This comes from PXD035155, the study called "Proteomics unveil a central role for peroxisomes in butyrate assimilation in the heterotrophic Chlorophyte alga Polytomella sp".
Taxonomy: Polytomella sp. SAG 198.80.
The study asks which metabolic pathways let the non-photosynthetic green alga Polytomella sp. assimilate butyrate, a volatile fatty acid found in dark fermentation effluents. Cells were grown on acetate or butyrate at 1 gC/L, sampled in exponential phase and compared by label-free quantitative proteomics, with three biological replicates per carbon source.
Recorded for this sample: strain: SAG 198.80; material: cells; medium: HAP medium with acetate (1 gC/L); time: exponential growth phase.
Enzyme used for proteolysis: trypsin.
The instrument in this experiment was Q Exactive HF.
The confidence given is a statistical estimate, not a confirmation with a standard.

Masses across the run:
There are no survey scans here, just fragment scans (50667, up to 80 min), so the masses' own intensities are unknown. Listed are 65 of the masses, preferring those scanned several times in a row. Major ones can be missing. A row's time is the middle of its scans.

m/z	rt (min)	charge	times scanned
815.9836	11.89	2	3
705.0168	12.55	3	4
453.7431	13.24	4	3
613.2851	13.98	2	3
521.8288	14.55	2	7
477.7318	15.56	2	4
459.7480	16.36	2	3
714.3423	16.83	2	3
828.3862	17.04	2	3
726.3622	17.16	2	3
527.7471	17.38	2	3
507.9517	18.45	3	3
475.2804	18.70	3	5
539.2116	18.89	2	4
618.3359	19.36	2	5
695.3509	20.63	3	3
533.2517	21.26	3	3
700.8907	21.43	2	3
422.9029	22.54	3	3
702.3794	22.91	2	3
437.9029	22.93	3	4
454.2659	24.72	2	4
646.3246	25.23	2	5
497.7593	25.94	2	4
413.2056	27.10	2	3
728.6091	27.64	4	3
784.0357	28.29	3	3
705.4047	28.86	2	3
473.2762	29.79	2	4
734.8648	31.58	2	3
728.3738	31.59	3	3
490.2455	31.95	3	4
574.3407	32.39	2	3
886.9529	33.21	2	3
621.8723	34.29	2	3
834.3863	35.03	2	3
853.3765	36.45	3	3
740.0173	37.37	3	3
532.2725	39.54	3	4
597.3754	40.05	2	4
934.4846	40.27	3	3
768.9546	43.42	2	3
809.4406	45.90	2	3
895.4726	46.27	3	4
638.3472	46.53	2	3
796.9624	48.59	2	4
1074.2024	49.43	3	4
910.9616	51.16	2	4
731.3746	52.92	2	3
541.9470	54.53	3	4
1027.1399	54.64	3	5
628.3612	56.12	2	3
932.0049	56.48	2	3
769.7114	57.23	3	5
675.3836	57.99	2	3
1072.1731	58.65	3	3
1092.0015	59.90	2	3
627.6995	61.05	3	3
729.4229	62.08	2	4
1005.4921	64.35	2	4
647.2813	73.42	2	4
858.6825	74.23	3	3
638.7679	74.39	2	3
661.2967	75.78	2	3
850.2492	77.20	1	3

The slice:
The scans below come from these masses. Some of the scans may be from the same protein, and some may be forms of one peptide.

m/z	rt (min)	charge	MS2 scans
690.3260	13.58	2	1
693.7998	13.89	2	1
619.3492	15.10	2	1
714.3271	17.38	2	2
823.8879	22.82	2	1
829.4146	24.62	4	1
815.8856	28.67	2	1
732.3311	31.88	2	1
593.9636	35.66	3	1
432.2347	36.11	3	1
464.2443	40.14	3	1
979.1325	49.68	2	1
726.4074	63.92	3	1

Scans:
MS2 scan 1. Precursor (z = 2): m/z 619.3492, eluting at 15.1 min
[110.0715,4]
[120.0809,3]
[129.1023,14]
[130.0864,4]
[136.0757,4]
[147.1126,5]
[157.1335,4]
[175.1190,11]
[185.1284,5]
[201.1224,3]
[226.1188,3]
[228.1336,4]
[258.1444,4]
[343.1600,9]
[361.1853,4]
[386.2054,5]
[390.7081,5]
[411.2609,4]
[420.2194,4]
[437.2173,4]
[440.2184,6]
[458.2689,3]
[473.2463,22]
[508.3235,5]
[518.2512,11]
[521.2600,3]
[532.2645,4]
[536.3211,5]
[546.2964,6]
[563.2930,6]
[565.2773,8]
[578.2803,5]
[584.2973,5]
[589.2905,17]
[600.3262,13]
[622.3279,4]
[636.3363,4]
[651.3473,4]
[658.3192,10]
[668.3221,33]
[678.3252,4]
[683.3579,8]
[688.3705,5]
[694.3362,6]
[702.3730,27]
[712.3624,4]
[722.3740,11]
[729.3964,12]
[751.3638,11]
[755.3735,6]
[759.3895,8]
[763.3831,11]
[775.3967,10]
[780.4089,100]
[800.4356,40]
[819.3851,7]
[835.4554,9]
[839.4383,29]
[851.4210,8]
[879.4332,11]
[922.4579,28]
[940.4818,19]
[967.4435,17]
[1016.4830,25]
Identified fragments:
839.4383	y7
922.4579	y8-H2O
702.3730	y6
940.4818	y8
589.2905	y5
129.1023	y1-H2O
518.2512	y4
835.4554	b8
546.2964	b10++
147.1126	y1
386.2054	y3-NH3
185.1284	b2
508.3235	a5
536.3211	b5
258.1444	y2-NH3
420.2194	y7++
130.0864	y1-NH3
110.0715	imm. H
157.1335	a2
Shortlist:
#1 LALTHLADQQK | very high
Protein: Uncharacterized protein (PPAR00522_LOCUS1471, A0A7S0Y7V1, Polytomella parva)

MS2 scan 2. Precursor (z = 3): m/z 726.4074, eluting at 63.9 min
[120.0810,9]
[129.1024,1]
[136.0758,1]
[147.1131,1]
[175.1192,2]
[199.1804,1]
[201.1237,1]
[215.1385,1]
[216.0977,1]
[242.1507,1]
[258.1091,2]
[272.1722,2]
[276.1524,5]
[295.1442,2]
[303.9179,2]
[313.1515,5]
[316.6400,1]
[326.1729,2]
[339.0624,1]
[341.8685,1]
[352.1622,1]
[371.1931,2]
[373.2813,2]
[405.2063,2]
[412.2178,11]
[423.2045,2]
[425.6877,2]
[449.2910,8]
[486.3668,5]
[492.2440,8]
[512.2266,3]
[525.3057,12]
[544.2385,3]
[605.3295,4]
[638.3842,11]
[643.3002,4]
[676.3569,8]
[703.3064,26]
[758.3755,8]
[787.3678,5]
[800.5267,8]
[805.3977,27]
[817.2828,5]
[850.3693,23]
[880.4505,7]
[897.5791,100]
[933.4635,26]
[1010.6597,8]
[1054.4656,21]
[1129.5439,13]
Identified fragments:
897.5791	y8
703.3064	b6
850.3693	b7
1054.4656	b9
525.3057	int. PSQVI
412.2178	int. PSQV
638.3842	int. PSQVIL
120.0810	imm. F
800.5267	y7
449.2910	y8++
1010.6597	y9
486.3668	y4
313.1515	int. PSQ
373.2813	y3
326.1729	b3-CH4SO
423.2045	int. AFFG
371.1931	int. LEQ
295.1442	int. FF
258.1091	int. EQ
129.1024	y1-H2O
216.0977	int. SQ
147.1131	y1
Shortlist:
#1 M[Oxidation]LEQNAFFGLLPSQVILLK | very high
Protein: UTP-monosaccharide-1-phosphate uridylyltransferase (PPAR00522_LOCUS19656, A0A7S0VJK7, Polytomella parva)

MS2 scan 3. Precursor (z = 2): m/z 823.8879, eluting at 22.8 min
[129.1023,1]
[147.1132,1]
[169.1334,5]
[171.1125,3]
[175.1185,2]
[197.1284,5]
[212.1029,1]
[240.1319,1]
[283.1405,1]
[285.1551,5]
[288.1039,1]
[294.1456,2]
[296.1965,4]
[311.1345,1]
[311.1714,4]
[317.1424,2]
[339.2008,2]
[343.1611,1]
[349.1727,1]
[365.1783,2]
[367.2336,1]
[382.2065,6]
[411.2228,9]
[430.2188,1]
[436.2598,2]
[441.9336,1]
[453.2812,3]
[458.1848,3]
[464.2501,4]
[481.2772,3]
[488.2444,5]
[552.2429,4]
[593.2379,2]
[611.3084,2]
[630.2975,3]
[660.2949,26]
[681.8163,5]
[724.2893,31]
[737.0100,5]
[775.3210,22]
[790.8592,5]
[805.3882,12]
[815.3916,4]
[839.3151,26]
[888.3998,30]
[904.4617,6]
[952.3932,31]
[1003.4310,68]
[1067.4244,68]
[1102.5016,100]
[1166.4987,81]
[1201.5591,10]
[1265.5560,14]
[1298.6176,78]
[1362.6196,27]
Identified fragments:
1102.5016	y10-CH4SO
1166.4987	y10
1298.6176	y12-CH4SO
1067.4244	y9
1003.4310	y9-CH4SO
952.3932	y8
724.2893	y6
888.3998	y8-CH4SO
1362.6196	y12
839.3151	y7
660.2949	y6-CH4SO
775.3210	y7-CH4SO
1265.5560	y11
1201.5591	y11-CH4SO
411.2228	int. PVVD
382.2065	b4
488.2444	y4-CH4SO
197.1284	int. PV
285.1551	b3
681.8163	y12++
169.1334	int. PV-CO
552.2429	y4
464.2501	b5-NH3
311.1714	int. NPV
296.1965	int. PVV
453.2812	a5
481.2772	b5
171.1125	b2
175.1185	y1
365.1783	b4-NH3
212.1029	int. NP
283.1405	int. ANP
Shortlist:
#1 VANPVVDLDGDEM[Oxidation]TR | very high
Protein: Isopropylmalate dehydrogenase-like domain-containing protein (PPAR00522_LOCUS9329, A0A7S0V153, Polytomella parva)

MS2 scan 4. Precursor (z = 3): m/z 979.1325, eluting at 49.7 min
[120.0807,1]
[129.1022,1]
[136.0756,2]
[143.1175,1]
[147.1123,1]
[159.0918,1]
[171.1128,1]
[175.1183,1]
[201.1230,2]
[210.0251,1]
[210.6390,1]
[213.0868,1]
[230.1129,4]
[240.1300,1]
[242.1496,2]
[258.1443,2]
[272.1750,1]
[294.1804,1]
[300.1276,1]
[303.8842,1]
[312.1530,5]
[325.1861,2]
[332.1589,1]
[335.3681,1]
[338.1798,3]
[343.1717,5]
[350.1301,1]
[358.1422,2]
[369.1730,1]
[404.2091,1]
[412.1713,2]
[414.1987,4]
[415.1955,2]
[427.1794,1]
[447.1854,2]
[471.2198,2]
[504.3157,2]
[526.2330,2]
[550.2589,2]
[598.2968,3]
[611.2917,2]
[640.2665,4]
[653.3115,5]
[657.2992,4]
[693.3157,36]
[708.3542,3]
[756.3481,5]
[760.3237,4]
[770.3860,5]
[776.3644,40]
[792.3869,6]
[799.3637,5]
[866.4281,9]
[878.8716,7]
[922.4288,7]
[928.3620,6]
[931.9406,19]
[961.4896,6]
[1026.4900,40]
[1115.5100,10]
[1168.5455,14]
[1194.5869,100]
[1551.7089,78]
Identified fragments:
1194.5869	y10
1551.7089	y13
776.3644	y13++
1026.4900	y8
693.3157	y5
931.9406	y16++
1168.5455	b10
792.3869	y6
312.1530	int. DPV
653.3115	y11-H2O++
770.3860	b7
640.2665	b6-NH3
414.1987	b4
657.2992	b6
338.1798	y2
471.2198	b5
358.1422	int. PME
526.2330	int. PMEPA
136.0756	imm. Y
415.1955	int. IWD
201.1230	a2
427.1794	int. DPVD
175.1183	y1
213.0868	int. DP
159.0918	imm. W
Shortlist:
#1 VENAGWIWDPVDPMEPAPHVPEEYR selected as M+2 | very high
Protein: UTP-monosaccharide-1-phosphate uridylyltransferase (PPAR00522_LOCUS19656, A0A7S0VJK7, Polytomella parva)

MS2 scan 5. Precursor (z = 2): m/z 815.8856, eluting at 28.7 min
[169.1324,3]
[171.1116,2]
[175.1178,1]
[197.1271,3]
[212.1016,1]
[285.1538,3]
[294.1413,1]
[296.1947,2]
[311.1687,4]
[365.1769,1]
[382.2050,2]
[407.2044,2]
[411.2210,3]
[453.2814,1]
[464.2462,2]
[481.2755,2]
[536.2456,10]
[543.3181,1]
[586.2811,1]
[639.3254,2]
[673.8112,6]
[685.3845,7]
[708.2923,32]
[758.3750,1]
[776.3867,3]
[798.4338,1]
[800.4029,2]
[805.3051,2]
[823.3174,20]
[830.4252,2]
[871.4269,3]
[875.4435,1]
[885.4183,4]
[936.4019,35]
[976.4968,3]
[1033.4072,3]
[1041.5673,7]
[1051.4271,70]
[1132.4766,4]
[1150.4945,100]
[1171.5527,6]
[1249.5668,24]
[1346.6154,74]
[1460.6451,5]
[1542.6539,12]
Relative to scan 3, the neutral mass is about 16.00 Da lighter. Recurring here: scan 3's b2, b3, b4, b5 and y1. Shifted by that mass: that scan's y4 to 536.2456, y6 to 708.2923, y7 to 823.3174, y8 to 936.4019, y9 to 1051.4271.
Identified fragments:
1150.4945	y10
1346.6154	y12
1051.4271	y9
936.4019	y8
708.2923	y6
1249.5668	y11
823.3174	y7
536.2456	y4
673.8112	y12++
1460.6451	y13
1132.4766	y10-H2O
311.1687	int. NPV
411.2210	int. PVVD
197.1271	int. PV
285.1538	b3
169.1324	int. PV-CO
464.2462	b5-NH3
382.2050	b4
481.2755	b5
171.1116	b2
805.3051	y7-H2O
407.2044	y3
296.1947	int. PVV
639.3254	int. PVVDLD
212.1016	int. NP
175.1178	y1
453.2814	a5
365.1769	b4-NH3
Shortlist:
#1 VANPVVDLDGDEMTR | very high
Protein: Isopropylmalate dehydrogenase-like domain-containing protein (PPAR00522_LOCUS9329, A0A7S0V153, Polytomella parva)

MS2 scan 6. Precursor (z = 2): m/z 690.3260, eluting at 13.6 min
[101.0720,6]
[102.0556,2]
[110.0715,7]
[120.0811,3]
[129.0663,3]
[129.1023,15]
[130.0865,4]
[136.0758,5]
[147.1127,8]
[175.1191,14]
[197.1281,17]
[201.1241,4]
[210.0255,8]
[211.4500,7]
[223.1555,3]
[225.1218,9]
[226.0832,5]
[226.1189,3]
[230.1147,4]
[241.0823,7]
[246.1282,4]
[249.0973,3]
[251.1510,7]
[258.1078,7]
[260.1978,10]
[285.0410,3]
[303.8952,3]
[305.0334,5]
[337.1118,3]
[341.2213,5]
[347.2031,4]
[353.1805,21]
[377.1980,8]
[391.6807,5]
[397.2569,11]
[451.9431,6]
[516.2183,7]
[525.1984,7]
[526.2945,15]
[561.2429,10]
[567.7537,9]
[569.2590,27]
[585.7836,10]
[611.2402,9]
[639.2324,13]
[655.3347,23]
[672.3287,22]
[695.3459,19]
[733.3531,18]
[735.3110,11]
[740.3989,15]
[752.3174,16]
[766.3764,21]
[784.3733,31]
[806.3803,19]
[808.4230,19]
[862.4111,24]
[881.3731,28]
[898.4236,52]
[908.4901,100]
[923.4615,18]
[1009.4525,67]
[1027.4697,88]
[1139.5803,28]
Identified fragments:
1027.4697	y8
1009.4525	y8-H2O
898.4236	y7
784.3733	y6
569.2590	y9-H2O++
655.3347	y5
766.3764	y6-H2O
353.1805	b3
197.1281	a2
526.2945	y4
129.1023	y1-H2O
397.2569	y3
260.1978	y2
225.1218	b2
147.1127	y1
258.1078	int. QE
110.0715	imm. H
251.1510	int. HL
101.0720	imm. Q
130.0865	y1-NH3
230.1147	int. QE-CO
223.1555	int. HL-CO
102.0556	imm. E
Shortlist:
#1 [Gln->pyro-Glu]-QIQENEEEHLK | very high
Protein: Uncharacterized protein (PPAR00522_LOCUS1471, A0A7S0Y7V1, Polytomella parva)

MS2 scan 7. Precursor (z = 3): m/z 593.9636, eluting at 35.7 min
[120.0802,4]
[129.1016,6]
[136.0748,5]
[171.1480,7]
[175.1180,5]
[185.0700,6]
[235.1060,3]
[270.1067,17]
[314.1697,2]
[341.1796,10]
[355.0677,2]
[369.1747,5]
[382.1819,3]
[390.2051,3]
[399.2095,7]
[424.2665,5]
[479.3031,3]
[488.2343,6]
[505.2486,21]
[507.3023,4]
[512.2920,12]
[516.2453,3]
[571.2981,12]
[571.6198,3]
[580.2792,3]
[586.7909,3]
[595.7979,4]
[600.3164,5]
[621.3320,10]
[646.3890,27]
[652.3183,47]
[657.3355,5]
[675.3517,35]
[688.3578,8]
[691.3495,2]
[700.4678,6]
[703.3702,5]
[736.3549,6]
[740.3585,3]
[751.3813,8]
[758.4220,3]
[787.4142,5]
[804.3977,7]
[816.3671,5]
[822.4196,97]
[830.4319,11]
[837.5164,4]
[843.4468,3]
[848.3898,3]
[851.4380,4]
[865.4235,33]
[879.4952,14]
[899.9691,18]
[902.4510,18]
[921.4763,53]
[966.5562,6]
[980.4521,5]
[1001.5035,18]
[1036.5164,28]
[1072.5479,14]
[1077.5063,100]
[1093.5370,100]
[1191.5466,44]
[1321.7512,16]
Identified fragments:
1077.5063	y9
652.3183	y5
1191.5466	y10
865.4235	y7
505.2486	y4
751.3813	y6
171.1480	a2
980.4521	y8
703.3702	b6
175.1180	y1
120.0802	imm. F
848.3898	y7-NH3
314.1697	b3
Shortlist:
#1 VVDFKNPDNVFGC[Carbamidomethyl]LR | very high
Protein: Large ribosomal subunit protein bL25 beta domain-containing protein (PPAR00522_LOCUS485, A0A7S0UMH9, Polytomella parva)

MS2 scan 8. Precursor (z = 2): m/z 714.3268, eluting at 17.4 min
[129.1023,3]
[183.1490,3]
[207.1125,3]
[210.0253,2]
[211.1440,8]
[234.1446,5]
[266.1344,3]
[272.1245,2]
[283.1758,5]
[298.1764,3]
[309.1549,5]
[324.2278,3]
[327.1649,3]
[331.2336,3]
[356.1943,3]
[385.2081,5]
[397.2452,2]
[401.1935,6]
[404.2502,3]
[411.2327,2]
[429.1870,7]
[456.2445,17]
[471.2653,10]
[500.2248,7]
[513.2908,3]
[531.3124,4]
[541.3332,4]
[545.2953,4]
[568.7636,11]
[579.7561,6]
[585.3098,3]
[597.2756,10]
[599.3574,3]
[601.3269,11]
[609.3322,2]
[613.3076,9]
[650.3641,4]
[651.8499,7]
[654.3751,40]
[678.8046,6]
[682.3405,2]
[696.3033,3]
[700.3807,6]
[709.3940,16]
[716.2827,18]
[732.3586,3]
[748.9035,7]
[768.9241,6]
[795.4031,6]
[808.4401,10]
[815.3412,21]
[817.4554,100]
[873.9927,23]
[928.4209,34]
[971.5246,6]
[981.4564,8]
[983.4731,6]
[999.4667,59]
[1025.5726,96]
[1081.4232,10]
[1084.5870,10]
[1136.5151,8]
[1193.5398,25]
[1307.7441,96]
Identified fragments: nothing assigned
Shortlist: no reliable match

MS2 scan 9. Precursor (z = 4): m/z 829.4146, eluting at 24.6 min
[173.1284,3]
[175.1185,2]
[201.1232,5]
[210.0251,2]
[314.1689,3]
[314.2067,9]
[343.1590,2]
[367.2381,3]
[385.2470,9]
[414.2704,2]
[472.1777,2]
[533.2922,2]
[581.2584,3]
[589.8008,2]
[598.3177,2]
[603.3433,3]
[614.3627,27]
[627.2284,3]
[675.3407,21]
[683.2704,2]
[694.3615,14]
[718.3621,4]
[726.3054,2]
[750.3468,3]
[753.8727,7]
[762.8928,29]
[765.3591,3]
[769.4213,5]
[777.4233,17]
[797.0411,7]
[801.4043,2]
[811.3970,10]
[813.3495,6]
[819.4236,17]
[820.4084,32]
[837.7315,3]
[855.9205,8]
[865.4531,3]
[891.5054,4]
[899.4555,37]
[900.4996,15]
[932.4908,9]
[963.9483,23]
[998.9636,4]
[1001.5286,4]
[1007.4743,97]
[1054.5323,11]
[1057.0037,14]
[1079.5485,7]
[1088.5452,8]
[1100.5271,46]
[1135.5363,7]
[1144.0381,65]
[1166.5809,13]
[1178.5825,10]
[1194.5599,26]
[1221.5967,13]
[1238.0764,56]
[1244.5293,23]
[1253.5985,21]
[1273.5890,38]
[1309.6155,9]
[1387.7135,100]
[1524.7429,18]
Identified fragments:
1387.7135	y13
1007.4743	y19++
1144.0381	y22++
1238.0764	y24++
1100.5271	y21++
1273.5890	y25++
820.4084	y15++
762.8928	y14++
1194.5599	y23++
963.9483	y18++
675.3407	y6
900.4996	y8
694.3615	y13++
1057.0037	y20++
811.3970	y15-H2O++
314.2067	b3
385.2470	b4
855.9205	y16++
753.8727	y14-H2O++
1135.5363	y22-NH3++
201.1232	b2
998.9636	y19-NH3++
1001.5286	y9
367.2381	b4-H2O
173.1284	a2
314.1689	int. AIE
343.1590	int. EAAA
598.3177	int. PKPSST
175.1185	y1
Shortlist:
#1 SILAIEAAASTSSVSESADHPTTSTPKPSSTQR | very high
Protein: UTP-monosaccharide-1-phosphate uridylyltransferase (PPAR00522_LOCUS19656, A0A7S0VJK7, Polytomella parva)

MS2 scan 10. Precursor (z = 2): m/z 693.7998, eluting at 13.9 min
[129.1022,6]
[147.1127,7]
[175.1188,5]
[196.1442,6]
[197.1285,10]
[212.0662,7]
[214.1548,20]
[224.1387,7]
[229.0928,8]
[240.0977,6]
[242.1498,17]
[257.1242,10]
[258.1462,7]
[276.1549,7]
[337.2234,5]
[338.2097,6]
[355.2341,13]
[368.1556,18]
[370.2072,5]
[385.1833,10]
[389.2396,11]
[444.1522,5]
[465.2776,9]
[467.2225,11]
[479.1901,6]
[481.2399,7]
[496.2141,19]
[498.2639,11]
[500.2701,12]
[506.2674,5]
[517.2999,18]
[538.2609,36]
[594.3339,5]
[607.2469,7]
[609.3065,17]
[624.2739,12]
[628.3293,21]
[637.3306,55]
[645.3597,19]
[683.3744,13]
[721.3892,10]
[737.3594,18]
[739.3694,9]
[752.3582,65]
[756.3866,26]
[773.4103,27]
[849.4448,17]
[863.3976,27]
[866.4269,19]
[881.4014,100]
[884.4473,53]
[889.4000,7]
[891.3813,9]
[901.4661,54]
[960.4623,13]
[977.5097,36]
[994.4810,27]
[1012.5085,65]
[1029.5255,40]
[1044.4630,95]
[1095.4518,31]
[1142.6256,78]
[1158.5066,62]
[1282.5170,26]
Identified fragments:
881.4014	y7
1044.4630	y8
752.3582	y6
1158.5066	y9
637.3306	y5
538.2609	y4
467.2225	y3
229.0928	b2
212.0662	b2-NH3
175.1188	y1
Shortlist:
#1 NNNYEDVAYER | very high
Protein: Uncharacterized protein (PPAR00522_LOCUS1471, A0A7S0Y7V1, Polytomella parva)
Another precursor seems to contribute: QLLQQQQQLEK (2+), giving y1 147.1127, b2 242.1498, y2 276.1549, b3 355.2341, y3 389.2396, y4 517.2999, y5 645.3597, y6 773.4103, y8 1029.5255

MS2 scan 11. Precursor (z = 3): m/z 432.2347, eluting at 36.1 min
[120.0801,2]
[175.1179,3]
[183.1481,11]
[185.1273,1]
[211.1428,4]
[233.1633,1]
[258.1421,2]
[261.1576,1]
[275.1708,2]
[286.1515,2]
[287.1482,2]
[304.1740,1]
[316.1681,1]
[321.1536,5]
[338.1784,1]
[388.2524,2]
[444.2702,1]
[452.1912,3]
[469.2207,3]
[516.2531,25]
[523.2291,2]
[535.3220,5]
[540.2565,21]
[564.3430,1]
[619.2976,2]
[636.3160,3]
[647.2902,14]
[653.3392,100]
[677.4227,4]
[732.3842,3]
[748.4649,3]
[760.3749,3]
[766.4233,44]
Identified fragments:
516.2531	b4
647.2902	b5
535.3220	y4
760.3749	b6
732.3842	a6
258.1421	y2-NH3
388.2524	y3
287.1482	b2-NH3
120.0801	imm. F
619.2976	a5
275.1708	y2
304.1740	b2
Shortlist:
#1 FRPDMLFLQK | very high
Protein: Uncharacterized protein (PPAR00522_LOCUS1471, A0A7S0Y7V1, Polytomella parva)

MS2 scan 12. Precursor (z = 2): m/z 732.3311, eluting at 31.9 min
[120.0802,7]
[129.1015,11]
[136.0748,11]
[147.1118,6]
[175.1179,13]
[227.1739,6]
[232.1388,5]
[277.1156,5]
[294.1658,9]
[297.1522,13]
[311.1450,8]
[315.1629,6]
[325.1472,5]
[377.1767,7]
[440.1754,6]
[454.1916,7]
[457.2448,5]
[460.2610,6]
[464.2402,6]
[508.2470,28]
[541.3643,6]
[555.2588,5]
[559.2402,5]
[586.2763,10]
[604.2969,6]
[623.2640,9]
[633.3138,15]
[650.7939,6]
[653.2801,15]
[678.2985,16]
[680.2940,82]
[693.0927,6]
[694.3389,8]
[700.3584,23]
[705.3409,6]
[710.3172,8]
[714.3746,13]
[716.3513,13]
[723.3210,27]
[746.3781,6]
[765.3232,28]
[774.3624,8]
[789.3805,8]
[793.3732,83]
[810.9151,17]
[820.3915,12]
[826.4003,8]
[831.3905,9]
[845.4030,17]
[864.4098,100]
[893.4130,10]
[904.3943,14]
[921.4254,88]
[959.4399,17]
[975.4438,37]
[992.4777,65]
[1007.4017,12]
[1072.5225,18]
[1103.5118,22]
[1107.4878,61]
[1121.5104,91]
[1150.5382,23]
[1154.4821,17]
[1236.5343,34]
Identified fragments:
864.4098	y8
1121.5104	y10
793.3732	y7
680.2940	y6
992.4777	y9
975.4438	y9-NH3
508.2470	y4
723.3210	p-H2O++
653.2801	b7-H2O
175.1179	y1
623.2640	y5
454.1916	b5-H2O
120.0802	imm. F
277.1156	int. FE
325.1472	b4-H2O
232.1388	y2
Shortlist:
#1 EGGVEQAIGDFEGR | high
Protein: BPL/LPL catalytic domain-containing protein (PPAR00522_LOCUS7196, A0A7S0UT30, Polytomella parva)

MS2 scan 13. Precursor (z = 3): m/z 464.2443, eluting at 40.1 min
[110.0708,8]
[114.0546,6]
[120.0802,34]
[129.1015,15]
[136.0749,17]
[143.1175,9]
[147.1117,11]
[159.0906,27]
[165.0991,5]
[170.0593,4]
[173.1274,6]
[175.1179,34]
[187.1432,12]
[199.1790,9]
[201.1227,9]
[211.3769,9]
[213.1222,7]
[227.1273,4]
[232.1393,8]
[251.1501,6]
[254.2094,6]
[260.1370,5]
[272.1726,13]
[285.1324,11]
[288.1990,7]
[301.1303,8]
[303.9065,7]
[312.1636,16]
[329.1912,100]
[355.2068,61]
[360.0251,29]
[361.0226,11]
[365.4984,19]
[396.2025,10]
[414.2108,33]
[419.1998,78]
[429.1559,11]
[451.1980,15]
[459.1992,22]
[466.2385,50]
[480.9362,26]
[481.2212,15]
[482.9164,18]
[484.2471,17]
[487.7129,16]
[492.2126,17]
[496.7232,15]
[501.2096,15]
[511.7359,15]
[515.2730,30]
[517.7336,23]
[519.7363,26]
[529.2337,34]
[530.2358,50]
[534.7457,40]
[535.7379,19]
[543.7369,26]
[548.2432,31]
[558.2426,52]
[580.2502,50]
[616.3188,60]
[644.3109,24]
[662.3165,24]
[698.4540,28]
Identified fragments:
329.1912	y3
616.3188	y5
120.0802	imm. F
175.1179	y1
414.2108	b3
515.2730	y4
159.0906	imm. W
644.3109	b5-H2O
136.0749	imm. Y
312.1636	y3-NH3
396.2025	b3-H2O
232.1393	y2
110.0708	imm. H
165.0991	y3++
Shortlist:
#1 LYHFTITWPGR | very high
Protein: Uncharacterized protein (PPAR00522_LOCUS2753, A0A7S0YB00, Polytomella parva)

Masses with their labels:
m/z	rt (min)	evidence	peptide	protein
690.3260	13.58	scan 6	[Gln->pyro-Glu]-QIQENEEEHLK	Uncharacterized protein (A0A7S0Y7V1)
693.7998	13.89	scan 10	NNNYEDVAYER	Uncharacterized protein (A0A7S0Y7V1)
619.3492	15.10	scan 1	LALTHLADQQK	Uncharacterized protein (A0A7S0Y7V1)
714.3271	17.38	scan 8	unknown	-
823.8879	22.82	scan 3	VANPVVDLDGDEM[Oxidation]TR	Isopropylmalate dehydrogenase-like domain-containing protein (A0A7S0V153)
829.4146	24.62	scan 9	SILAIEAAASTSSVSESADHPTTSTPKPSSTQR	UTP-monosaccharide-1-phosphate uridylyltransferase (A0A7S0VJK7)
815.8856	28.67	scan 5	VANPVVDLDGDEMTR	Isopropylmalate dehydrogenase-like domain-containing protein (A0A7S0V153)
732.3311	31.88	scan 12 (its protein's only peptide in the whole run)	EGGVEQAIGDFEGR	BPL/LPL catalytic domain-containing protein (A0A7S0UT30) (rests on one peptide)
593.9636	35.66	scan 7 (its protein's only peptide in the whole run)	VVDFKNPDNVFGC[Carbamidomethyl]LR	Large ribosomal subunit protein bL25 beta domain-containing protein (A0A7S0UMH9) (rests on one peptide)
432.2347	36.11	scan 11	FRPDMLFLQK	Uncharacterized protein (A0A7S0Y7V1)
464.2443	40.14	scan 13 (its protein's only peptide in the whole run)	LYHFTITWPGR	Uncharacterized protein (A0A7S0YB00) (rests on one peptide)
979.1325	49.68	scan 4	VENAGWIWDPVDPMEPAPHVPEEYR selected as M+2	UTP-monosaccharide-1-phosphate uridylyltransferase (A0A7S0VJK7)
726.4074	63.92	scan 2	M[Oxidation]LEQNAFFGLLPSQVILLK	UTP-monosaccharide-1-phosphate uridylyltransferase (A0A7S0VJK7)

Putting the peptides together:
- Scans 1, 6, 10 and 11: 4 peptides of Uncharacterized protein (PPAR00522_LOCUS1471, A0A7S0Y7V1, Polytomella parva). These scans cover residues 51-60, 126-136 and 160-181 of its 183 residues.
- Scans 2, 4 and 9: 3 peptides of UTP-monosaccharide-1-phosphate uridylyltransferase (PPAR00522_LOCUS19656, A0A7S0VJK7, Polytomella parva). These scans cover residues 205-237, 255-273 and 790-814 of its 958 residues.